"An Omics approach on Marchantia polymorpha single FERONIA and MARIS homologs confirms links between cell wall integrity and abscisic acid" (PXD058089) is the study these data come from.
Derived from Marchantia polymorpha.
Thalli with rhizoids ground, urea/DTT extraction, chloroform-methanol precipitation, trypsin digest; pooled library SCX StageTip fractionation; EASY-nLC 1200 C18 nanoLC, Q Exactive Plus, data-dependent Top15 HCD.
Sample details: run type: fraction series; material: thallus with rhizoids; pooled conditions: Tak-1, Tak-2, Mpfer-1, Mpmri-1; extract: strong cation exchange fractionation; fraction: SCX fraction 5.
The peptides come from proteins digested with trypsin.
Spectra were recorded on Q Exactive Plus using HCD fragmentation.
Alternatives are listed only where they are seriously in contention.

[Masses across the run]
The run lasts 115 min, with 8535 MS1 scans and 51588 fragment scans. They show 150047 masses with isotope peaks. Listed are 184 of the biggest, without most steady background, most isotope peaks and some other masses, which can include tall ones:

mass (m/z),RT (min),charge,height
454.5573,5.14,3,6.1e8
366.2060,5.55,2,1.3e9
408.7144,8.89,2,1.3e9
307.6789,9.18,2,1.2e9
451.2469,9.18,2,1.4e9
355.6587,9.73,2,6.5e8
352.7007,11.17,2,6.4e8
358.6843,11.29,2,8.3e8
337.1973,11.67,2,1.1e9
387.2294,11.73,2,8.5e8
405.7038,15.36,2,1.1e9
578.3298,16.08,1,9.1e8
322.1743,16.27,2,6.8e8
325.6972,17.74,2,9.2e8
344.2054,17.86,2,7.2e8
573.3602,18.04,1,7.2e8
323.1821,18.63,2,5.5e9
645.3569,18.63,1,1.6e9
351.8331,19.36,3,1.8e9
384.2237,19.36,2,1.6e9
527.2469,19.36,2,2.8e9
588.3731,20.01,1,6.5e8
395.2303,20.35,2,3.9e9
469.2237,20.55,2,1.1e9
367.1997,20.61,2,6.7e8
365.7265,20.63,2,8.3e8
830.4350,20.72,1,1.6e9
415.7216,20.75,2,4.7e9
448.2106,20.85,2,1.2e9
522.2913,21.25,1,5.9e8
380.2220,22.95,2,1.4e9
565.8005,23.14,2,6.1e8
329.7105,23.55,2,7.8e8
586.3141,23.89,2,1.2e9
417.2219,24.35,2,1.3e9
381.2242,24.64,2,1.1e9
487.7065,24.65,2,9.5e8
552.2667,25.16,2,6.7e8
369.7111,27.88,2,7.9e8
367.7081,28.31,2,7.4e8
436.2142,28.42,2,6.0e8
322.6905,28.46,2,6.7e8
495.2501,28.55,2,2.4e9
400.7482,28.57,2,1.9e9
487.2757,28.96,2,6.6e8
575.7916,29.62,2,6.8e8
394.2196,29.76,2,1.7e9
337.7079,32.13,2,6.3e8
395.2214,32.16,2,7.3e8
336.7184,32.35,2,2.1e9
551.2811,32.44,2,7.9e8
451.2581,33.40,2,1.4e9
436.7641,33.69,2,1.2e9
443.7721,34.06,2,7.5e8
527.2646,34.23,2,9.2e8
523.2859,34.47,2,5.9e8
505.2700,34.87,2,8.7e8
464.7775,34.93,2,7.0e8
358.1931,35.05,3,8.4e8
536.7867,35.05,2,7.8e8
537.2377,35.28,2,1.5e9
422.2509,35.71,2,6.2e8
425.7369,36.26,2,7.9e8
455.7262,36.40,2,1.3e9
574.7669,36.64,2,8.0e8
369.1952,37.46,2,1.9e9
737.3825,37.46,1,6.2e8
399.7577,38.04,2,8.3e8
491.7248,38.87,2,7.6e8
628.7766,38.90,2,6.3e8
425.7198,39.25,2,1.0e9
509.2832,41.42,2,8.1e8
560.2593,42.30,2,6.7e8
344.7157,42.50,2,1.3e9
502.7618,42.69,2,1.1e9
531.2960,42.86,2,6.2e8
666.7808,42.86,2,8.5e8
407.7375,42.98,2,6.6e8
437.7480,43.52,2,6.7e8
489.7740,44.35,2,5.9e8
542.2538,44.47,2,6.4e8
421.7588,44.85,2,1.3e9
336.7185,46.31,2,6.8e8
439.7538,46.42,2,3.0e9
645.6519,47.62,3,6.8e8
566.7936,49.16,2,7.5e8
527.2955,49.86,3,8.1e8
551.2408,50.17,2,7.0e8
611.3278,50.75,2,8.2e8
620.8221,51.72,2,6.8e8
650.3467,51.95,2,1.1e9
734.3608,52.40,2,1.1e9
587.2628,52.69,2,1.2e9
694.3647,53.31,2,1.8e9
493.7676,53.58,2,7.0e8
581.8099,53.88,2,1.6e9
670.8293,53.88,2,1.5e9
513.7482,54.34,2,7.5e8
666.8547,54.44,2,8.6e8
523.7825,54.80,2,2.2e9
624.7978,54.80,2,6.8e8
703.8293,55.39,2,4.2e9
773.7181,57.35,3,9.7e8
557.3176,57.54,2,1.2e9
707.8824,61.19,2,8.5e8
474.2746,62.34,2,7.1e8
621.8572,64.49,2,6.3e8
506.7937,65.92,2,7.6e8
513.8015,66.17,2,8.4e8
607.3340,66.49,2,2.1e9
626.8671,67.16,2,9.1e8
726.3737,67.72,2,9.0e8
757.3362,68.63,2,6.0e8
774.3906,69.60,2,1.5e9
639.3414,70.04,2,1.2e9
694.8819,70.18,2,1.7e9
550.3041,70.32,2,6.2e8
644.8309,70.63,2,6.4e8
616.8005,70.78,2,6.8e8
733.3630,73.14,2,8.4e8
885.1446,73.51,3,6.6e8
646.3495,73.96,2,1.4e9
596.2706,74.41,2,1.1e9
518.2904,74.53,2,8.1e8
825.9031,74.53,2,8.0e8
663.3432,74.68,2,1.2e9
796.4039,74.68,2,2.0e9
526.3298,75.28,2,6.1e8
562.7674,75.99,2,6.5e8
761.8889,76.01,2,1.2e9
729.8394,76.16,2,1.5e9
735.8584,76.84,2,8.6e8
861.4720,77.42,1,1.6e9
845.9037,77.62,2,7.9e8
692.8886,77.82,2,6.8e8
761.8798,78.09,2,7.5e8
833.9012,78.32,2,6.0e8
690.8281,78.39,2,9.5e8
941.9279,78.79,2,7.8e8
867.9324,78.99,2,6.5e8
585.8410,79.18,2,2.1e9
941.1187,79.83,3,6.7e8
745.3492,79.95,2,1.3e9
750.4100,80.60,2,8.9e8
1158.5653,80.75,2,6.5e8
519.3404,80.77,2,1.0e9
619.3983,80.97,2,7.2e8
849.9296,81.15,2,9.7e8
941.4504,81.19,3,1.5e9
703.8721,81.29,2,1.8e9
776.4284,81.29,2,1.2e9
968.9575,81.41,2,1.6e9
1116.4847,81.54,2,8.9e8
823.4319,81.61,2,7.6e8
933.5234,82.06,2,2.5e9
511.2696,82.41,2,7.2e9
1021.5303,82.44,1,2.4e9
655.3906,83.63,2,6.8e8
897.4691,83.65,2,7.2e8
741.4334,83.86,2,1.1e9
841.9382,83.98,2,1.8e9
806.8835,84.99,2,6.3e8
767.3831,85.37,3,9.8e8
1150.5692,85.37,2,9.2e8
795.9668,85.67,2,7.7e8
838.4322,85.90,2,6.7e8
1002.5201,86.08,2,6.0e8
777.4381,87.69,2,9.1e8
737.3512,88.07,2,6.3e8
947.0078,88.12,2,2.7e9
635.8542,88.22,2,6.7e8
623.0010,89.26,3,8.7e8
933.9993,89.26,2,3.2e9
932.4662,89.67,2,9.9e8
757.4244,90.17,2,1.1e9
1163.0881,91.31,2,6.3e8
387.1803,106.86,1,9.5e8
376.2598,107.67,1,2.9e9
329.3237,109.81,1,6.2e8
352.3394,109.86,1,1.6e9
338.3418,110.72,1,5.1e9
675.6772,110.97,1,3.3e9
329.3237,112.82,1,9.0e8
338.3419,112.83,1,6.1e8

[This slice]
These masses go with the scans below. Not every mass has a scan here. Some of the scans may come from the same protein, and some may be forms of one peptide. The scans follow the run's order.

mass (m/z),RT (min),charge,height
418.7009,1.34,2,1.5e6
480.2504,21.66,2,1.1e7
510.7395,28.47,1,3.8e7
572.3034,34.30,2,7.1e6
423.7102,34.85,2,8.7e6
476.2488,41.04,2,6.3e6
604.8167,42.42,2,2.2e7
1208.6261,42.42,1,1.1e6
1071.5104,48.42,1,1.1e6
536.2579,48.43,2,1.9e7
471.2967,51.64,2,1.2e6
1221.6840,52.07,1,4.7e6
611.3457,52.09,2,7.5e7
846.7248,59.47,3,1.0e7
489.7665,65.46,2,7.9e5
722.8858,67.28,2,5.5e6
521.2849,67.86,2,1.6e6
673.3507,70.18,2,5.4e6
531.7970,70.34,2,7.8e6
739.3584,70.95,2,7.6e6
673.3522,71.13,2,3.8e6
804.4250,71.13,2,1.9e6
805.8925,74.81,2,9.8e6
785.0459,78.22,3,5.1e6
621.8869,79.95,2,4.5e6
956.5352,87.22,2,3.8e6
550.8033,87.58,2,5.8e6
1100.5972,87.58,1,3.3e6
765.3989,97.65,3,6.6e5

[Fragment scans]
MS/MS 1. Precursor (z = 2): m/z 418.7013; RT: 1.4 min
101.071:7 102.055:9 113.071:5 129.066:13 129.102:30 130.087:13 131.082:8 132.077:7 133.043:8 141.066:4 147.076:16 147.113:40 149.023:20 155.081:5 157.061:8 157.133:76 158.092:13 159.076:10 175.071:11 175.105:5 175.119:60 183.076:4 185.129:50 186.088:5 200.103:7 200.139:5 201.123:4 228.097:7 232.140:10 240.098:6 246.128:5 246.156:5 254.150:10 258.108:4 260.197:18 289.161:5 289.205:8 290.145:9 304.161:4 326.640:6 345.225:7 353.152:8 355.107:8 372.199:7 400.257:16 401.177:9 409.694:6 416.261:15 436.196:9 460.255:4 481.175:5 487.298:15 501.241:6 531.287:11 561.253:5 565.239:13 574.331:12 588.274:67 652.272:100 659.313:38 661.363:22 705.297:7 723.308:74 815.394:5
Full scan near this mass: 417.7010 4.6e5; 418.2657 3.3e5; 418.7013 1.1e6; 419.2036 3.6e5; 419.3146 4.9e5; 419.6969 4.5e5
Proposed peptide: IASEM[Oxidation]NR, 99%
Assigned peaks: imm E at 102.055, int. AS-CO at 131.082, int. AS-H2O at 141.066, a2 at 157.133, y1-NH3 at 158.092, int. AS at 159.076, y1 at 175.119, b2 at 185.129, b3-H2O at 254.150, y2 at 289.161, y5 2+ at 326.640, y6-H2O 2+ at 353.152, y3-CH4SO at 372.199, parent-H2O 2+ at 409.694, y3 at 436.196, y4-CH4SO at 501.241, y4 at 565.239, y5-CH4SO at 588.274, y5 at 652.272, y6-CH4SO at 659.313, y6-H2O at 705.297, y6 at 723.308

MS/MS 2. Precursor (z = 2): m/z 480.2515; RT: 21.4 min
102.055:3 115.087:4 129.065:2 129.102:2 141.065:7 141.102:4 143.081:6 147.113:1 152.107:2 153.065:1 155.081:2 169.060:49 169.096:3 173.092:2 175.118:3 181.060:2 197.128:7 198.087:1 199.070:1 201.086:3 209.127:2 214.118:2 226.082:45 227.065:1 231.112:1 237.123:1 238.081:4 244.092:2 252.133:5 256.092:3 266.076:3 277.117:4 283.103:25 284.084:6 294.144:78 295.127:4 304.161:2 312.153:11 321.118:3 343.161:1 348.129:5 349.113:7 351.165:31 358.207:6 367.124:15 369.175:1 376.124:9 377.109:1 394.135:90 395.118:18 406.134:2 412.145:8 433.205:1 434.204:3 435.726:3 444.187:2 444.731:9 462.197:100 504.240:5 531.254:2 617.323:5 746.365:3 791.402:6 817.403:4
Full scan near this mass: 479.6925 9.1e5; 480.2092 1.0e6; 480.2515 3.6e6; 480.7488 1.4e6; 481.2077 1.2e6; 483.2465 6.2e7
Proposed peptide: APGTFQPNK, 90%
Assigned peaks: y1-H2O at 129.102, a2 at 141.102, y1 at 147.113, b2 at 169.096, y3 at 358.207, y8-H2O 2+ at 435.726, y8 2+ at 444.731, y7 at 791.402

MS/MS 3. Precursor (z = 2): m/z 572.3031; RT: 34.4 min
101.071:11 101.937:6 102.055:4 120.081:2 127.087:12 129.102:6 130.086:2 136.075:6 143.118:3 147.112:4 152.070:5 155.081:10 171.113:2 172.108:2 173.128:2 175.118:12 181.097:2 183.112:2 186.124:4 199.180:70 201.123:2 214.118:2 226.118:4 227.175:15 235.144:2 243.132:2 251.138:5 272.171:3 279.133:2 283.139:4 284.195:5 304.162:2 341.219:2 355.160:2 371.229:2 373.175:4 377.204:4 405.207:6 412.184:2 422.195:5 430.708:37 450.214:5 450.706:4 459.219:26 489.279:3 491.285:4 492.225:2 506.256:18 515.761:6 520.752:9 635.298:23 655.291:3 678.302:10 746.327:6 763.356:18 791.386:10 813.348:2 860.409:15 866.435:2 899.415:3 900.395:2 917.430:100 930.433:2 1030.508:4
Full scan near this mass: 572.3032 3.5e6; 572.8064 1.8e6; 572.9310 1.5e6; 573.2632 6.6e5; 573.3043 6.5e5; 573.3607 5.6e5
Proposed peptide: LIGPQETTER, 99%
Assigned peaks: imm Q at 101.071, imm E at 102.055, int. GP-CO at 127.087, int. IG-CO at 143.118, int. GP at 155.081, int. IG at 171.113, y1 at 175.118, a2 at 199.180, int. PQ at 226.118, b2 at 227.175, int. GPQ at 283.139, b3 at 284.195, y2 at 304.162, int. PQE at 355.160, y6-H2O 2+ at 373.175, y3 at 405.207, int. GPQE at 412.184, y7-NH3 2+ at 422.195, y7 2+ at 430.708, y8-H2O 2+ at 450.214, y8-NH3 2+ at 450.706, y8 2+ at 459.219, y4 at 506.256, y9 2+ at 515.761, y5 at 635.298, y6-NH3 at 746.327, y6 at 763.356, y7 at 860.409, y8-H2O at 899.415, y8-NH3 at 900.395, y8 at 917.430, y9 at 1030.508

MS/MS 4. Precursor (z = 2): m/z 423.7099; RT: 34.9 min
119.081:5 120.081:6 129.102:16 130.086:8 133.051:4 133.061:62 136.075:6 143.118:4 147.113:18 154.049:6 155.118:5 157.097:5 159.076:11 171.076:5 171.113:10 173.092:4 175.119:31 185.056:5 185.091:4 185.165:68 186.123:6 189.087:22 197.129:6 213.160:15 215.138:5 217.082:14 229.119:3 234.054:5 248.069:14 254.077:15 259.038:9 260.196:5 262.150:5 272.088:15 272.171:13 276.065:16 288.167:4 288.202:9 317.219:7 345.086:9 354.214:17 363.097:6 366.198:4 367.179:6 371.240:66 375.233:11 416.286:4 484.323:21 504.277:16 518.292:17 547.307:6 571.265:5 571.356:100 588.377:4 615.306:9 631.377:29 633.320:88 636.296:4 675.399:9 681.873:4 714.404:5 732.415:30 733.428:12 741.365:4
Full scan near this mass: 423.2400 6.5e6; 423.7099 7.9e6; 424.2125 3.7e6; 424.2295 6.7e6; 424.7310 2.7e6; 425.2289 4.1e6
Proposed peptide: DC[Carbamidomethyl]SLPVR, 99%
Assigned peaks: y1 at 175.119, a2 at 248.069, b2 at 276.065, b3-H2O at 345.086, y3-NH3 at 354.214, b3 at 363.097, y6 2+ at 366.198, y3 at 371.240, y4 at 484.323, y5 at 571.356

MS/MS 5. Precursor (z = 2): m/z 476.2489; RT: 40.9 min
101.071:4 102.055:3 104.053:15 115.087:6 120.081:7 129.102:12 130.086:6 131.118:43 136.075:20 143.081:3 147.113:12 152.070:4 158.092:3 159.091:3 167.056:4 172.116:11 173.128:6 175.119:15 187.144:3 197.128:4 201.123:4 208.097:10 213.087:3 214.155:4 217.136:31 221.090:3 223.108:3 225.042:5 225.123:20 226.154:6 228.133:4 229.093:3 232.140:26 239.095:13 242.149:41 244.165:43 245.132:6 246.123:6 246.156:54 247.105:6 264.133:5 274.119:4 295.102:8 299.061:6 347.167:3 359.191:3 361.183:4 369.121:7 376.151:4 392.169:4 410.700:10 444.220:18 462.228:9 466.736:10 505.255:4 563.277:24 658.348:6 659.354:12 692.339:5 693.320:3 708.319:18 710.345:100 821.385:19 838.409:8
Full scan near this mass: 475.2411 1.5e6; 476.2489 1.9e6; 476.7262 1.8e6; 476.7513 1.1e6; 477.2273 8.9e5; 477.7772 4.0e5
Proposed peptide: LQFTTDAR, 99%
Assigned peaks: imm Q at 101.071, imm F at 120.081, y1-NH3 at 158.092, y1 at 175.119, a2 at 214.155, y4-NH3 2+ at 223.108, b2-NH3 at 225.123, b2 at 242.149, y2 at 246.156, y6-NH3 2+ at 347.167, y3 at 361.183, y7-H2O 2+ at 410.700, y4-H2O at 444.220, y4 at 462.228, y5 at 563.277, y6-H2O at 692.339, y6-NH3 at 693.320, y6 at 710.345, y7 at 838.409

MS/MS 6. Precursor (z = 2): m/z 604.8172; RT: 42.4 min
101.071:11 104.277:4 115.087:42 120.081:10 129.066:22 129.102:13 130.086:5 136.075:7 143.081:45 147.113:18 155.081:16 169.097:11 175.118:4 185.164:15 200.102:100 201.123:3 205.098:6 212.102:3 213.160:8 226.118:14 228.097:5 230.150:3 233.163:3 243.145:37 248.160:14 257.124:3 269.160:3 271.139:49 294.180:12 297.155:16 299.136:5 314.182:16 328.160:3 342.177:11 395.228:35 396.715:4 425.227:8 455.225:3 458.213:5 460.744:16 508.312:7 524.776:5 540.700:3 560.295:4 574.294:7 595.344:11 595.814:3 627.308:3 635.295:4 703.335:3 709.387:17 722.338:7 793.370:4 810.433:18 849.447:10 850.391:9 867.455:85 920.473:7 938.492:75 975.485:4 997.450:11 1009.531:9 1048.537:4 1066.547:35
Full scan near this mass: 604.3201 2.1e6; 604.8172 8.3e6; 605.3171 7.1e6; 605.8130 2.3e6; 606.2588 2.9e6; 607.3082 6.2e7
Proposed peptide: AAGAAGTNSITFK, 99%
Assigned peaks: int. AG-CO at 101.071, a2 at 115.087, imm F at 120.081, int. AG at 129.066, y1-H2O at 129.102, y1-NH3 at 130.086, b2 at 143.081, y1 at 147.113, b3 at 200.102, int. SI at 201.123, a4 at 243.145, int. GAAG at 257.124, b4 at 271.139, y2 at 294.180, a5 at 314.182, b5 at 342.177, y3 at 395.228, y7-H2O 2+ at 396.715, y8-H2O 2+ at 425.227, y9-H2O 2+ at 460.744, y4 at 508.312, y11-H2O 2+ at 524.776, y12-H2O 2+ at 560.295, y5 at 595.344, parent-H2O 2+ at 595.814, y6 at 709.387, y7 at 810.433, y8-H2O at 849.447, y8 at 867.455, y9-H2O at 920.473, y9 at 938.492, y10 at 1009.531, y11-H2O at 1048.537, y11 at 1066.547

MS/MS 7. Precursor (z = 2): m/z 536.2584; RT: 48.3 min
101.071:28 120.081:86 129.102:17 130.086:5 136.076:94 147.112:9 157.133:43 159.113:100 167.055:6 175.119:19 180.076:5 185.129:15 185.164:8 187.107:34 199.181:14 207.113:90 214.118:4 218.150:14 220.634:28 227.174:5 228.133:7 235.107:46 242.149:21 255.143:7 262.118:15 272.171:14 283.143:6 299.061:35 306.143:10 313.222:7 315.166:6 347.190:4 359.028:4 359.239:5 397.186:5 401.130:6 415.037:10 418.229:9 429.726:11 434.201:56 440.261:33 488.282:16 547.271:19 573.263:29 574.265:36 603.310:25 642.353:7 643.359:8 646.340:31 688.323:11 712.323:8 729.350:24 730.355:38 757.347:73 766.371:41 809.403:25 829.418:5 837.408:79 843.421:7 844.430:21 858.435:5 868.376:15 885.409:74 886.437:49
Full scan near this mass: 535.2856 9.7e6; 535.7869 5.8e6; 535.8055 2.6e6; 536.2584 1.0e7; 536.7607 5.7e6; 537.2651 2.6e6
Proposed peptide: AYAYDEIAR, 99%
Assigned peaks: imm Y at 136.076, y1 at 175.119, a2 at 207.113, b2 at 235.107, b3 at 306.143, y3 at 359.239, y4 at 488.282, y5 at 603.310, y6 at 766.371, y7 at 837.408

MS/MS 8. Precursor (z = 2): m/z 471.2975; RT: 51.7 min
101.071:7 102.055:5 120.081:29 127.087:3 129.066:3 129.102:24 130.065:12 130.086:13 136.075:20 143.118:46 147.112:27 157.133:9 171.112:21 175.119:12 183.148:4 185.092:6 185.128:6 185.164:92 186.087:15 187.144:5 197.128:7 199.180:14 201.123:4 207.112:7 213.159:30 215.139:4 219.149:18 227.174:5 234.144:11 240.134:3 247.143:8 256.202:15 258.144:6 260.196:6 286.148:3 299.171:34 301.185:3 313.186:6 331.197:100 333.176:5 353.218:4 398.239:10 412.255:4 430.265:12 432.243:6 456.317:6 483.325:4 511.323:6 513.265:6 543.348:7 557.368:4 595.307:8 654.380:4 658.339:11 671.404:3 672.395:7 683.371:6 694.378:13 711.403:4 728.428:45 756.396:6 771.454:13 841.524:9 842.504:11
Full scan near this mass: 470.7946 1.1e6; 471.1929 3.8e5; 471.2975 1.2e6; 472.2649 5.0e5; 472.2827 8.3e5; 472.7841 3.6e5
Proposed peptide: VLGQLVPSK isolated at M+1, 99%
Assigned peaks: imm Q at 101.071, y1-H2O at 129.102, y1-NH3 at 130.086, int. LG-CO at 143.118, y1 at 147.112, int. LG at 171.112, int. PS at 185.092, a2 at 185.164, int. GQ at 186.087, int. VP at 197.128, b2 at 213.159, y2 at 234.144, int. LGQ at 299.171, y3-H2O at 313.186, y3 at 331.197, b4 at 398.239, y4-H2O at 412.255, y4 at 430.265, a5 at 483.325, b5 at 511.323, y5 at 543.348, y6-NH3 at 654.380, y6 at 671.404, y7-NH3 at 711.403, y7 at 728.428

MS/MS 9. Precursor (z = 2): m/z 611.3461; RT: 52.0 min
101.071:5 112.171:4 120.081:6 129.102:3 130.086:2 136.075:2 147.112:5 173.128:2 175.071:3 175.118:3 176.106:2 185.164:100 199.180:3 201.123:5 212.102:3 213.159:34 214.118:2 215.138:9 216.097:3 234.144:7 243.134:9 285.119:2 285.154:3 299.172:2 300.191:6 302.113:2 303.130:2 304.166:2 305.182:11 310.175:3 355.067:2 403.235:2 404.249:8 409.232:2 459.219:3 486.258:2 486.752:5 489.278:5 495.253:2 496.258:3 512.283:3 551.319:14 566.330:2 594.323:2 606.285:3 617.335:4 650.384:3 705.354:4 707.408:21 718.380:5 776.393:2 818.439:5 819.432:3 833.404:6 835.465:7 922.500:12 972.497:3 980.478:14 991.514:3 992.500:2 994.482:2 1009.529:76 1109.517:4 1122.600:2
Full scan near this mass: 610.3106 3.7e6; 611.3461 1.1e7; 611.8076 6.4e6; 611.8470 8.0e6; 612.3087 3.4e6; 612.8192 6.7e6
Proposed peptide: VISSQGVFVASK, 99%
Assigned peaks: imm Q at 101.071, imm F at 120.081, y1-H2O at 129.102, y1-NH3 at 130.086, y1 at 147.112, int. IS-CO at 173.128, int. SS at 175.071, a2 at 185.164, int. IS at 201.123, b2 at 213.159, int. SQ at 216.097, y2 at 234.144, int. SSQ-H2O at 285.119, int. QGV at 285.154, b3 at 300.191, int. SSQ at 303.130, int. GVF at 304.166, y3 at 305.182, int. GVFV at 403.235, y4 at 404.249, y8-H2O 2+ at 409.232, y10-H2O 2+ at 496.258, y5 at 551.319, y6 at 650.384, y7 at 707.408, b8 at 818.439, y8 at 835.465, y9 at 922.500, y10-H2O at 991.514, y10-NH3 at 992.500, y10 at 1009.529

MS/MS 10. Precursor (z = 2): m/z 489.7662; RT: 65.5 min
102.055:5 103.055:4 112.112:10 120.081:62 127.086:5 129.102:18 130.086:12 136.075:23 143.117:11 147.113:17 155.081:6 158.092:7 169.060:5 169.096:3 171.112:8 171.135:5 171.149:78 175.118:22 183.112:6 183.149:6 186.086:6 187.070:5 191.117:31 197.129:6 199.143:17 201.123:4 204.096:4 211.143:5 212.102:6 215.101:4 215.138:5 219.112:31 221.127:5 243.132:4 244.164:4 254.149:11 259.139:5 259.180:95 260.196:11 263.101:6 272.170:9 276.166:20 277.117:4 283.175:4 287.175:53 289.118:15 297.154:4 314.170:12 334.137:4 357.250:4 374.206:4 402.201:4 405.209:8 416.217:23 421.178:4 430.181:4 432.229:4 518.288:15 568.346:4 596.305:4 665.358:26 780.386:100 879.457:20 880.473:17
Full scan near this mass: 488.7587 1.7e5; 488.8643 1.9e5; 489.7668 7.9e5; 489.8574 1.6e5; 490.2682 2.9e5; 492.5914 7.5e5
Proposed peptide: VVDFLETR, 99%
Assigned peaks: imm E at 102.055, imm F at 120.081, y1-NH3 at 158.092, a2 at 171.149, y1 at 175.118, b2 at 199.143, int. VD at 215.101, int. LE-CO at 215.138, int. LE at 243.132, y2-NH3 at 259.139, int. DF at 263.101, y2 at 276.166, b3 at 314.170, y3 at 405.209, y4 at 518.288, y5 at 665.358, y6 at 780.386, y7 at 879.457

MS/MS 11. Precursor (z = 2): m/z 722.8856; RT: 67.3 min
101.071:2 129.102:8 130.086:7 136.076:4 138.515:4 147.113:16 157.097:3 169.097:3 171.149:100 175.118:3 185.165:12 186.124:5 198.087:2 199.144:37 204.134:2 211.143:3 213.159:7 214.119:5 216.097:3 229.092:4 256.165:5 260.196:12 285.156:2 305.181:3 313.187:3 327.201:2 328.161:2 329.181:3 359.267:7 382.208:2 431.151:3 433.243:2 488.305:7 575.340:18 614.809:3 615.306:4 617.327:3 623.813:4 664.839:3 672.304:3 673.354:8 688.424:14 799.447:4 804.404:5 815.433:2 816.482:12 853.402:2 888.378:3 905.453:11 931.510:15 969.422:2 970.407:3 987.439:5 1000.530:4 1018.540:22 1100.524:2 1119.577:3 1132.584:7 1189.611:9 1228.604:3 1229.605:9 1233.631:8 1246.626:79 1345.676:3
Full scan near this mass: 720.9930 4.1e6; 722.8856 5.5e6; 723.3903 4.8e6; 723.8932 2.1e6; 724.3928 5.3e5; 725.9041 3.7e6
Proposed peptide: VVGGNSDQLSEVLK, 99%
Assigned peaks: imm Q at 101.071, y1-H2O at 129.102, y1-NH3 at 130.086, y1 at 147.113, int. VG at 157.097, a2 at 171.149, b2 at 199.144, int. VGG at 214.119, int. GGN at 229.092, b3 at 256.165, y2 at 260.196, b4 at 313.187, int. VGGN at 328.161, int. QLS at 329.181, y3 at 359.267, y4 at 488.305, y5 at 575.340, y12-H2O 2+ at 614.809, y12-NH3 2+ at 615.306, y12 2+ at 623.813, y13-NH3 2+ at 664.839, y13 2+ at 673.354, y6 at 688.424, y7-NH3 at 799.447, y7 at 816.482, b9-NH3 at 853.402, y8 at 931.510, y9-H2O at 1000.530, y9 at 1018.540, y10 at 1132.584, y11 at 1189.611, y12-H2O at 1228.604, y12-NH3 at 1229.605, y12 at 1246.626
Probably co-isolated: LVNTLTEEIQTGK, 2+, precursor 723.40. Ions: y2 at 204.134, b2 at 213.159, y3 at 305.181, b3 at 327.201, y4 at 433.243, y7 at 804.404, y8 at 905.453, y11 at 1233.631

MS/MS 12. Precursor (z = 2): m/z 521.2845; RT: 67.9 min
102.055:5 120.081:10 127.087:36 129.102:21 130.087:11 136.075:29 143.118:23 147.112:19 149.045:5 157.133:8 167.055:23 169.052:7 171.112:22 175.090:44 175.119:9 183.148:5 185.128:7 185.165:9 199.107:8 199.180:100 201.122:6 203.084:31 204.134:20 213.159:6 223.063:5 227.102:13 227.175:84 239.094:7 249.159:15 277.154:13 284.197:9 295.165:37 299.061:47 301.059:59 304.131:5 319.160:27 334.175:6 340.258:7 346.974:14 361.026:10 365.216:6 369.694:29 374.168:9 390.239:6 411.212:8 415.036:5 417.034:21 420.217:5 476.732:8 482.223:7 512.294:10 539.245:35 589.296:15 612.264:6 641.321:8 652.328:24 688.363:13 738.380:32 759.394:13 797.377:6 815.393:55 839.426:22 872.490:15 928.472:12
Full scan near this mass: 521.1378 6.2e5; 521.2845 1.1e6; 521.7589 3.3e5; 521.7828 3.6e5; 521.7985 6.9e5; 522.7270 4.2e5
Proposed peptide: unidentified

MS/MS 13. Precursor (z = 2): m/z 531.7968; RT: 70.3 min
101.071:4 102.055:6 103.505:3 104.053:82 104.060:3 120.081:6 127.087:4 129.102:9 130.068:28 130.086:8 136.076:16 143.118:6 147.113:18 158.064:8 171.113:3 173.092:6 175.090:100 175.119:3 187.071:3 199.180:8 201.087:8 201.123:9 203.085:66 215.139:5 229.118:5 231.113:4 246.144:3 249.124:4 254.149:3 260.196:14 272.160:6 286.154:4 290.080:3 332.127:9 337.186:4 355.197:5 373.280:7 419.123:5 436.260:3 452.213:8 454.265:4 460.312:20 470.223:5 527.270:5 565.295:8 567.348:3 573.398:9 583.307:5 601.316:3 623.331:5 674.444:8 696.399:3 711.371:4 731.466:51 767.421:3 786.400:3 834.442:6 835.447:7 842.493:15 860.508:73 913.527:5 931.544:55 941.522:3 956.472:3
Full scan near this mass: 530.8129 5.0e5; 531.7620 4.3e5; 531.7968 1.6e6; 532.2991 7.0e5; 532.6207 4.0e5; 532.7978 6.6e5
Proposed peptide: MAEGTLSLLK, 99%
Assigned peaks: imm E at 102.055, imm M at 104.053, y1-H2O at 129.102, y1-NH3 at 130.086, y1 at 147.113, int. AE-CO at 173.092, a2 at 175.090, int. EG at 187.071, int. AE at 201.087, int. LS at 201.123, b2 at 203.085, int. TL at 215.139, int. GTL-H2O at 254.149, y2 at 260.196, int. GTL at 272.160, b3 at 332.127, y3 at 373.280, y4 at 460.312, y5 at 573.398, y6 at 674.444, y7 at 731.466, y8-H2O at 842.493, y8 at 860.508, y9-H2O at 913.527, y9 at 931.544

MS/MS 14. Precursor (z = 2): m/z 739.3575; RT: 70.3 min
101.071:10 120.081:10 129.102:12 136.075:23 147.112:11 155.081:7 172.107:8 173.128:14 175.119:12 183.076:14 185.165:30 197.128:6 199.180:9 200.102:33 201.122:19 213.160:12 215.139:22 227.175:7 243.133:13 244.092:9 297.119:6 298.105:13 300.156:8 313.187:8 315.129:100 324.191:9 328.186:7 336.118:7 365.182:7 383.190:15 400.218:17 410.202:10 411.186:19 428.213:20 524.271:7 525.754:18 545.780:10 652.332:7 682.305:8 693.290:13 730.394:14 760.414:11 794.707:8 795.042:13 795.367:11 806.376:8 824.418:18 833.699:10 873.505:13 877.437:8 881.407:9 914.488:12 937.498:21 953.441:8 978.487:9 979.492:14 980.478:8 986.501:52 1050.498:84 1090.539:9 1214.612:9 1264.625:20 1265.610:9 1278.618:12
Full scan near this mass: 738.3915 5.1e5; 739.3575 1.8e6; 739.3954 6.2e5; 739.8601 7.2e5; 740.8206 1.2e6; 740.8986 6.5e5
Proposed peptide: AQDLPFIQNM[Oxidation]ER, 99%
Assigned peaks: imm Q at 101.071, imm F at 120.081, a2 at 172.107, y1 at 175.119, b2-NH3 at 183.076, b2 at 200.102, b3-H2O at 297.119, b3-NH3 at 298.105, b3 at 315.129, a4 at 400.218, b4-H2O at 410.202, b4-NH3 at 411.186, b4 at 428.213, y8 2+ at 525.754, y5 at 693.290, y6 at 806.376, y7 at 953.441, y8-CH4SO at 986.501, y8 at 1050.498, y10-CH4SO at 1214.612, y10 at 1278.618

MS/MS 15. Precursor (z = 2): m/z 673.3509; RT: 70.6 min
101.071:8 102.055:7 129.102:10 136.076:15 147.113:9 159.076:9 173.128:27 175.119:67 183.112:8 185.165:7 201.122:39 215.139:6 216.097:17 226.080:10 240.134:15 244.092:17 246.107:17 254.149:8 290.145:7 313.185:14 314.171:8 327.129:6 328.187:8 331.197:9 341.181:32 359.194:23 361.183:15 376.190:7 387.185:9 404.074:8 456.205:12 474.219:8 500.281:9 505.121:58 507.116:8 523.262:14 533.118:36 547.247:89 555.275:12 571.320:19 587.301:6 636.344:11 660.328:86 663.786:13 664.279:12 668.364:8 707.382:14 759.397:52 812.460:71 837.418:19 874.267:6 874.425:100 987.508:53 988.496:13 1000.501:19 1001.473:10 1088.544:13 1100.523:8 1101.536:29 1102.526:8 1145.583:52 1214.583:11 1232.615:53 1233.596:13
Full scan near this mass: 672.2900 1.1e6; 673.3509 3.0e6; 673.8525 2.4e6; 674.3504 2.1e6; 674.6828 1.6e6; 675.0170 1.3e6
Proposed peptide: ISGTLDVIGEADR, 99%
Assigned peaks: imm E at 102.055, int. GT at 159.076, a2 at 173.128, y1 at 175.119, b2-H2O at 183.112, b2 at 201.122, int. TL at 215.139, b3-H2O at 240.134, int. SGT at 246.107, y2 at 290.145, int. LDV at 328.187, a4 at 331.197, b4-H2O at 341.181, b4 at 359.194, y3 at 361.183, int. GTLD at 387.185, y5 at 547.247, b6 at 587.301, y6 at 660.328, b7-H2O at 668.364, y7 at 759.397, y8 at 874.425, y9 at 987.508, y10 at 1088.544, y11 at 1145.583, y12-H2O at 1214.583, y12 at 1232.615

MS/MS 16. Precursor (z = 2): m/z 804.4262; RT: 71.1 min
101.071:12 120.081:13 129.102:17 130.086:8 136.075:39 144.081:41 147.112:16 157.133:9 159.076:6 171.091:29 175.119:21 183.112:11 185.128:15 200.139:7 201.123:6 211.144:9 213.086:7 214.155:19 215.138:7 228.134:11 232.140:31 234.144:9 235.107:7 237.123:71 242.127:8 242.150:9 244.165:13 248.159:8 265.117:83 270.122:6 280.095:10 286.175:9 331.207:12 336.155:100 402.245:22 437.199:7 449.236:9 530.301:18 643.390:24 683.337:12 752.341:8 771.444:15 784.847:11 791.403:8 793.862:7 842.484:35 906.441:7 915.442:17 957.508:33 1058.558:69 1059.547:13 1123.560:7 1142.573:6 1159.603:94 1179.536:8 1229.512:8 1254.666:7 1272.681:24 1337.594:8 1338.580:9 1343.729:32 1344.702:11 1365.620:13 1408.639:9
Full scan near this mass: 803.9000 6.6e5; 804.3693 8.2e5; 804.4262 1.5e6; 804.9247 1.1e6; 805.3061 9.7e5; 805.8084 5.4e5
Proposed peptide: TYALTTDAQLQAVGR, 99%
Assigned peaks: imm Q at 101.071, imm Y at 136.075, int. AL-CO at 157.133, y1 at 175.119, int. AL at 185.128, int. QL-CO at 214.155, int. LT at 215.138, int. AVG at 228.134, y2 at 232.140, int. YA at 235.107, a2 at 237.123, int. QL at 242.150, b2 at 265.117, int. ALT at 286.175, y3 at 331.207, b3 at 336.155, y4 at 402.245, b4 at 449.236, y5 at 530.301, y6 at 643.390, y7 at 771.444, y8 at 842.484, y9 at 957.508, y10 at 1058.558, y11-NH3 at 1142.573, y11 at 1159.603, y12-H2O at 1254.666, y12 at 1272.681, y13 at 1343.729

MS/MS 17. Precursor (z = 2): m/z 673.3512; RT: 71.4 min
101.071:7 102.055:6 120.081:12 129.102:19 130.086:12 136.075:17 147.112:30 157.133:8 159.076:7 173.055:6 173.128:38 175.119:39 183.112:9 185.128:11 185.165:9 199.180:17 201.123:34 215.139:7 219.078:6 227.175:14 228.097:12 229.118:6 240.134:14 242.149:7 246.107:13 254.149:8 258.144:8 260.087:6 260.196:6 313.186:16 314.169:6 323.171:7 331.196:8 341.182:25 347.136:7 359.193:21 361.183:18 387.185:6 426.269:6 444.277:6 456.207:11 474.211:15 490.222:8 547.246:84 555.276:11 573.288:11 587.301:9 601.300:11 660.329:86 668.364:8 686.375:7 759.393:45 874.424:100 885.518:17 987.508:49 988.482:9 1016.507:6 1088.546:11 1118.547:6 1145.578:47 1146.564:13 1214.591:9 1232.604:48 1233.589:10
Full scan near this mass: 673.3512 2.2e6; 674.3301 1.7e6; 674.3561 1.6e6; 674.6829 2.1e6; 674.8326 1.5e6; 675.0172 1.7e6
The same precursor as scan 15. Shared peaks include scan 15's y5, y6, y7, y8, y9, y10, y11 and y12.
Proposed peptide: ISGTLDVIGEADR, 99%
Assigned peaks: imm E at 102.055, int. GT at 159.076, a2 at 173.128, y1 at 175.119, b2-H2O at 183.112, b2 at 201.123, int. TL at 215.139, int. SGT-H2O at 228.097, int. LD at 229.118, b3-H2O at 240.134, int. SGT at 246.107, b3 at 258.144, a4 at 331.196, b4-H2O at 341.182, b4 at 359.193, y3 at 361.183, int. GTLD at 387.185, y4 at 490.222, y5 at 547.246, y11 2+ at 573.288, b6 at 587.301, y6 at 660.329, b7-H2O at 668.364, b7 at 686.375, y7 at 759.393, y8 at 874.424, y9 at 987.508, y10 at 1088.546, y11 at 1145.578, y12-H2O at 1214.591, y12 at 1232.604

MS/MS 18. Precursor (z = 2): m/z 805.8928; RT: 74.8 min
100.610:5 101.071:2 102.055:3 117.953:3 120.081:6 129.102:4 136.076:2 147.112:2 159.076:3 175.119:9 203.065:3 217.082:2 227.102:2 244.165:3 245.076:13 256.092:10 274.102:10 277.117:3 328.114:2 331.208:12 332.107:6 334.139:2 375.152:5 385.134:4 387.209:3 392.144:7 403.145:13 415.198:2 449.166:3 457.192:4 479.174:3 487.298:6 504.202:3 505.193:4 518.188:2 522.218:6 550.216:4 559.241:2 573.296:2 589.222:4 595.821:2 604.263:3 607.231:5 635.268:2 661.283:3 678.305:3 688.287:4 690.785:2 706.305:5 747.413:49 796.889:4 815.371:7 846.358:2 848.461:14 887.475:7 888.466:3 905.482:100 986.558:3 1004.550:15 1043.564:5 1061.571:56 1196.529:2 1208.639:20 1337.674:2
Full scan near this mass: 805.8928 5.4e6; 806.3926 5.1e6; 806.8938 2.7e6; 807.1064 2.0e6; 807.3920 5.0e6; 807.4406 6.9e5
Proposed peptide: ASDEFGVGTPYGVGVR, 99%
Assigned peaks: imm E at 102.055, imm F at 120.081, imm Y at 136.076, b2 at 159.076, y1 at 175.119, int. SD at 203.065, int. DE-CO at 217.082, int. DE at 245.076, b3-H2O at 256.092, b3 at 274.102, int. EF at 277.117, y3 at 331.208, int. SDE at 332.107, int. EFG at 334.139, a4 at 375.152, b4-H2O at 385.134, int. DEF at 392.144, b4 at 403.145, int. DEFG at 449.166, int. SDEF at 479.174, y5 at 487.298, a5 at 522.218, b5 at 550.216, b6-H2O at 589.222, y12-H2O 2+ at 595.821, b6 at 607.231, a7 at 678.305, b7-H2O at 688.287, b7 at 706.305, y7 at 747.413, parent-H2O 2+ at 796.889, b9-H2O at 846.358, y8 at 848.461, y9-H2O at 887.475, y9 at 905.482, y10 at 1004.550, y11-H2O at 1043.564, y11 at 1061.571, y12 at 1208.639, y13 at 1337.674

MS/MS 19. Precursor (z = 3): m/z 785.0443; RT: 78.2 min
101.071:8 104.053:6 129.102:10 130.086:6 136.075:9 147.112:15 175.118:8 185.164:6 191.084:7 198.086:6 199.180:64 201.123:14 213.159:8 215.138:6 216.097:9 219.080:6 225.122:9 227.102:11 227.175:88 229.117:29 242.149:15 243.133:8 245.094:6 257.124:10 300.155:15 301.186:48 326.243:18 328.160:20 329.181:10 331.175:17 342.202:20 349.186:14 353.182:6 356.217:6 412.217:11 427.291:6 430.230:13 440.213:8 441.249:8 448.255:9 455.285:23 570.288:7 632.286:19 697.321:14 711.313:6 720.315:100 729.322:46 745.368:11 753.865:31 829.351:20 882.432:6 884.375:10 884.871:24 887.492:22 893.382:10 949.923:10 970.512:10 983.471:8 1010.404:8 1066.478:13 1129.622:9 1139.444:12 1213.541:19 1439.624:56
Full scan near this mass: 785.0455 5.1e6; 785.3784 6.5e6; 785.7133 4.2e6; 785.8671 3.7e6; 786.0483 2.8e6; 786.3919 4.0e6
Proposed peptide: LLVELQSMPEDDTHISDEPGK, 99%
Assigned peaks: imm Q at 101.071, imm M at 104.053, y1-H2O at 129.102, y1-NH3 at 130.086, y1 at 147.112, int. LV-CO at 185.164, int. SM-CO at 191.084, int. QS-H2O at 198.086, a2 at 199.180, int. IS at 201.123, int. LV at 213.159, int. EL-CO at 215.138, int. QS at 216.097, int. SM at 219.080, int. EL-H2O at 225.122, int. PE at 227.102, b2 at 227.175, int. VE at 229.117, int. LQ at 242.149, int. EL at 243.133, y3 at 301.186, b3 at 326.243, int. LQS at 329.181, int. LVE at 342.202, y4-H2O at 412.217, a4 at 427.291, y4 at 430.230, b4 at 455.285, y6 at 632.286, y13-H2O 2+ at 711.313, y13 2+ at 720.315, y7 at 745.368, y15 2+ at 829.351, y8 at 882.432, y16-H2O 2+ at 884.375, y16-NH3 2+ at 884.871, y16 2+ at 893.382, y17 2+ at 949.923, y9 at 983.471, y13 at 1439.624

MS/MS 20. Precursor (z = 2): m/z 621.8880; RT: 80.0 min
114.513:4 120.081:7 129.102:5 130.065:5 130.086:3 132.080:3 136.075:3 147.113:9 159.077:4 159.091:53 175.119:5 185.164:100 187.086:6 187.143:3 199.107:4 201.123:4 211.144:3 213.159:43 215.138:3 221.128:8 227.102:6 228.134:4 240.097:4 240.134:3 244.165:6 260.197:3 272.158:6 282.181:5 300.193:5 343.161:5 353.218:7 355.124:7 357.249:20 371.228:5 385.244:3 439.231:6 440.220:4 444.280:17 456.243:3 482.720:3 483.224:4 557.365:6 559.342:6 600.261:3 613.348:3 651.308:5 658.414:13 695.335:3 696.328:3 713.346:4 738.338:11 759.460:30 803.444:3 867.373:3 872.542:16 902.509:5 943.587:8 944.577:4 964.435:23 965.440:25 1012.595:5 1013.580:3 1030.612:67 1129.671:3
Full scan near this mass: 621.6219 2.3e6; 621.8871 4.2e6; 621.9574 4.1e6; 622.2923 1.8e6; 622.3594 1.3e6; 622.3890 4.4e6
Proposed peptide: LVSALTTISPLK, 99%
Assigned peaks: y1-H2O at 129.102, y1-NH3 at 130.086, y1 at 147.113, int. SA at 159.077, a2 at 185.164, int. LT-CO at 187.143, int. IS at 201.123, int. PL at 211.144, b2 at 213.159, int. LT at 215.138, y2 at 260.197, int. SAL at 272.158, b3-H2O at 282.181, b3 at 300.193, b4-H2O at 353.218, y3 at 357.249, b4 at 371.228, y4 at 444.280, y5 at 557.365, y6 at 658.414, y7 at 759.460, y8 at 872.542, y9 at 943.587, y10-H2O at 1012.595, y10-NH3 at 1013.580, y10 at 1030.612, y11 at 1129.671
Probably co-isolated: EQDINIWPESPDTYR, 3+, precursor 621.62. Ions: y1 at 175.119, y3 at 439.231, b5 at 600.261, y5 at 651.308, b6 at 713.346, y6 at 738.338, y8 at 964.435

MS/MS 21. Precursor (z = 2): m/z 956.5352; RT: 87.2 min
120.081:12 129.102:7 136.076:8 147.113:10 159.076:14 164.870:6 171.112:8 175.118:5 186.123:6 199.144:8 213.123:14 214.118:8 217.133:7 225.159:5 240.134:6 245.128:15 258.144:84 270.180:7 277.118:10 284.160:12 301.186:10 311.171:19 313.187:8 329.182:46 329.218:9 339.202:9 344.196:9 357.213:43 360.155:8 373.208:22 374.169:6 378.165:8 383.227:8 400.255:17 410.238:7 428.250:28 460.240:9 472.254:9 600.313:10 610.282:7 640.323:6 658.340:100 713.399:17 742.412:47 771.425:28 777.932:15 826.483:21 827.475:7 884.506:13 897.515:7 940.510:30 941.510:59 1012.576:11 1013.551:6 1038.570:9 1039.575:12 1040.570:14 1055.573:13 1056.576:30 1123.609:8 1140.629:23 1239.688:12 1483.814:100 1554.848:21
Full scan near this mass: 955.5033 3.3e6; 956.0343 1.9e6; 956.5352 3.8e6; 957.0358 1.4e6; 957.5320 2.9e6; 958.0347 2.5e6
Proposed peptide: SAVVAPFVQQIIPTSPEK isolated at M+1, 99%
Assigned peaks: imm F at 120.081, y1-H2O at 129.102, y1 at 147.113, b2 at 159.076, int. AV at 171.112, int. VV at 199.144, int. PF-CO at 217.133, b3-H2O at 240.134, int. PF at 245.128, b3 at 258.144, int. AVV at 270.180, a4 at 329.218, b4-H2O at 339.202, int. PFV at 344.196, b4 at 357.213, y3 at 373.208, a5 at 400.255, b5-H2O at 410.238, b5 at 428.250, y4 at 460.240, int. PFVQ at 472.254, int. PFVQQ at 600.313, y6-H2O at 640.323, y6 at 658.340, int. PFVQQI at 713.399, y13 2+ at 742.412, y14 2+ at 777.932, y8 at 884.506, y9 at 1012.576, b11-NH3 at 1123.609, b11 at 1140.629, y11 at 1239.688, y13 at 1483.814, y14 at 1554.848

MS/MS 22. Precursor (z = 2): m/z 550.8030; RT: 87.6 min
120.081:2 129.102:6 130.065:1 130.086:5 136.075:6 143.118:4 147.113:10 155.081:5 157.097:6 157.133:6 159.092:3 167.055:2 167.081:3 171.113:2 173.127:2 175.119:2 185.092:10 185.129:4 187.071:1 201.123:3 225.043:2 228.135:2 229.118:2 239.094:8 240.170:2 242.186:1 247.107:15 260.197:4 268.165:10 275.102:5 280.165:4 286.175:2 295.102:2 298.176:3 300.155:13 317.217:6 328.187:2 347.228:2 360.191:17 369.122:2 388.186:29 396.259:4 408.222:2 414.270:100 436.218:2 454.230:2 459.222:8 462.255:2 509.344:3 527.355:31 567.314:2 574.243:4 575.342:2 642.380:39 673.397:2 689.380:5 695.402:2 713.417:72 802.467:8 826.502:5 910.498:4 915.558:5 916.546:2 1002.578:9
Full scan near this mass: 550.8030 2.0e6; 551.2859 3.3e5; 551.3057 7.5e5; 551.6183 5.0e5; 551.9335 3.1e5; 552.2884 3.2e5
Proposed peptide: [Gln->pyro-Glu]-QYIADIPGLK, 99%
Assigned peaks: y1-H2O at 129.102, y1-NH3 at 130.086, imm Y at 136.075, int. GL-CO at 143.118, y1 at 147.113, int. PG at 155.081, int. IA-CO at 157.133, int. GL at 171.113, int. IA at 185.129, int. AD at 187.071, int. DI-CO at 201.123, int. DI at 229.118, y2-H2O at 242.186, a2 at 247.107, y2 at 260.197, int. IPG at 268.165, b2 at 275.102, int. IAD at 300.155, y3 at 317.217, a3 at 360.191, b3 at 388.186, y4-H2O at 396.259, y4 at 414.270, b4 at 459.222, y5 at 527.355, y6 at 642.380, y7-H2O at 695.402, y7 at 713.417, y8 at 826.502

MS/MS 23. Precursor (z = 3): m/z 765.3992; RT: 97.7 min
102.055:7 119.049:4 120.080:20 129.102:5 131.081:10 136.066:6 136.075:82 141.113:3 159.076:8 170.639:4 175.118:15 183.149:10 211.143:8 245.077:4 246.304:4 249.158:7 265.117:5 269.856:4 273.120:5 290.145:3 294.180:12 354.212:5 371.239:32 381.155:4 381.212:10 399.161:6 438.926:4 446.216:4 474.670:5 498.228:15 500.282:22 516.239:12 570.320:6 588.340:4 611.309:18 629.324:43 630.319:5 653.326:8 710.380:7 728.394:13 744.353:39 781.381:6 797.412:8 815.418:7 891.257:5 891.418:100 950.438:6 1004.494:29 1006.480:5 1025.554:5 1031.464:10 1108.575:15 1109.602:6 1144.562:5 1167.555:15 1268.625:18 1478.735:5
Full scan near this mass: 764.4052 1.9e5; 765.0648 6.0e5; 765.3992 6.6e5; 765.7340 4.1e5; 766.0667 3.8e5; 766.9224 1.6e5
Proposed peptide: SAGGSGVLVSPLTYIFDEEPVR isolated at M+1, 99%
Assigned peaks: imm E at 102.055, imm F at 120.080, a2 at 131.081, imm Y at 136.075, b2 at 159.076, y1 at 175.118, int. PL-CO at 183.149, int. PL at 211.143, int. DE at 245.077, int. TY at 265.117, b4 at 273.120, y3-NH3 at 354.212, y3 at 371.239, b6-H2O at 399.161, y7 2+ at 446.216, b7-H2O at 498.228, y4 at 500.282, b7 at 516.239, int. PLTYI at 588.340, b8-H2O at 611.309, b8 at 629.324, b9-H2O at 710.380, b9 at 728.394, y6 at 744.353, b10-H2O at 797.412, b10 at 815.418, y7 at 891.418, y8 at 1004.494, b12 at 1025.554, y9 at 1167.555, y10 at 1268.625, y12 at 1478.735

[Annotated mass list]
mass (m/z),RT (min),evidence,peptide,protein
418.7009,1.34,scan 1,IASEM[Oxidation]NR,Conserved oligomeric Golgi complex subunit 2 (A0A176WM95)
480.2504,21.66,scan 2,APGTFQPNK,Dirigent protein (A0A176VCQ5)
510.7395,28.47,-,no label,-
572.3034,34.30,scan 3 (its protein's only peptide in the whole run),LIGPQETTER,Uncharacterized protein (A0A176WEP4) (rests on one peptide)
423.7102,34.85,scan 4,DC[Carbamidomethyl]SLPVR,ATP phosphoribosyltransferase (A0AAF6B7T6)
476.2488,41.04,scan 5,LQFTTDAR,pyridoxal 5'-phosphate synthase (A0AAF6AZ18)
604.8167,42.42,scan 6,AAGAAGTNSITFK,Dirigent protein (A0A176VCQ5)
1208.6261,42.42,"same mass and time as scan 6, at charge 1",AAGAAGTNSITFK,Dirigent protein (A0A176VCQ5)
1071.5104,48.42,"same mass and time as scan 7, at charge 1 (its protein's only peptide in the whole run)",AYAYDEIAR,DUF924 domain-containing protein (A0AAF6B9H2) (rests on one peptide)
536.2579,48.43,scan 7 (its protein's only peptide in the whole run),AYAYDEIAR,DUF924 domain-containing protein (A0AAF6B9H2) (rests on one peptide)
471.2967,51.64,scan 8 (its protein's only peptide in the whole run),VLGQLVPSK isolated at M+1,MMS19 nucleotide excision repair protein (A0A176VWC6) (rests on one peptide)
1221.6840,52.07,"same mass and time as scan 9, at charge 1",VISSQGVFVASK,ATP phosphoribosyltransferase (A0AAF6B7T6)
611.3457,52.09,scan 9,VISSQGVFVASK,ATP phosphoribosyltransferase (A0AAF6B7T6)
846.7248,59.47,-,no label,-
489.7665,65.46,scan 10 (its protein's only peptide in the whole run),VVDFLETR,GAF domain-containing protein (A0A2R6WG87) (rests on one peptide)
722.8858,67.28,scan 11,VVGGNSDQLSEVLK,Conserved oligomeric Golgi complex subunit 2 (A0A176WM95)
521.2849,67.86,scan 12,no label,-
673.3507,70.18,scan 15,ISGTLDVIGEADR,pyridoxal 5'-phosphate synthase (A0AAF6AZ18)
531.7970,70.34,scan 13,MAEGTLSLLK,ATP phosphoribosyltransferase (A0AAF6B7T6)
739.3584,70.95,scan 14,AQDLPFIQNM[Oxidation]ER,Conserved oligomeric Golgi complex subunit 2 (A0A176WM95)
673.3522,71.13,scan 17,ISGTLDVIGEADR,pyridoxal 5'-phosphate synthase (A0AAF6AZ18)
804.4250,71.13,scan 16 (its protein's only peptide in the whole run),TYALTTDAQLQAVGR,MMS19 nucleotide excision repair protein (A0A176VWC6) (rests on one peptide)
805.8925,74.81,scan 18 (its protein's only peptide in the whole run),ASDEFGVGTPYGVGVR,Uncharacterized protein (A0A176VRM3) (rests on one peptide)
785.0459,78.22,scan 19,LLVELQSMPEDDTHISDEPGK,Conserved oligomeric Golgi complex subunit 2 (A0A176WM95)
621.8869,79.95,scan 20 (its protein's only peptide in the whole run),LVSALTTISPLK,FAD dependent oxidoreductase domain-containing protein (A0A176VVB6) (rests on one peptide)
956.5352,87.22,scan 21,SAVVAPFVQQIIPTSPEK isolated at M+1,Conserved oligomeric Golgi complex subunit 2 (A0A176WM95)
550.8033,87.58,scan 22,[Gln->pyro-Glu]-QYIADIPGLK,ATP phosphoribosyltransferase (A0AAF6B7T6)
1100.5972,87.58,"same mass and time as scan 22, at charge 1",[Gln->pyro-Glu]-QYIADIPGLK,ATP phosphoribosyltransferase (A0AAF6B7T6)
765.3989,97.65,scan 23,SAGGSGVLVSPLTYIFDEEPVR isolated at M+1,ATP phosphoribosyltransferase (A0AAF6B7T6)

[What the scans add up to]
- Scans 1, 11, 14, 19 and 21: 5 peptides of Conserved oligomeric Golgi complex subunit 2 (AXG93_2852s1110, A0A176WM95). These scans cover residues 185-205, 236-242, 250-261, 312-329 and 331-344 of its 820 residues.
- Scans 2 and 6: 2 peptides of Dirigent protein (AXG93_406s1090, A0A176VCQ5). These scans cover residues 175-183 and 241-253 of its 259 residues.
- Scans 4, 9, 13, 22 and 23: 5 peptides of ATP phosphoribosyltransferase (Mp_4g08610, A0AAF6B7T6). These scans cover residues 90-106, 112-121, 273-284 and 382-403 of its 413 residues.
- Scans 5, 15 and 17: 2 peptides of pyridoxal 5'-phosphate synthase (Mp_3g09450, A0AAF6AZ18). These scans cover residues 55-62 and 90-102 of its 195 residues.
- Scans 8 and 16: 2 peptides of MMS19 nucleotide excision repair protein (AXG93_1603s1030, A0A176VWC6). These scans cover residues 403-417 and 686-694 of its 1198 residues.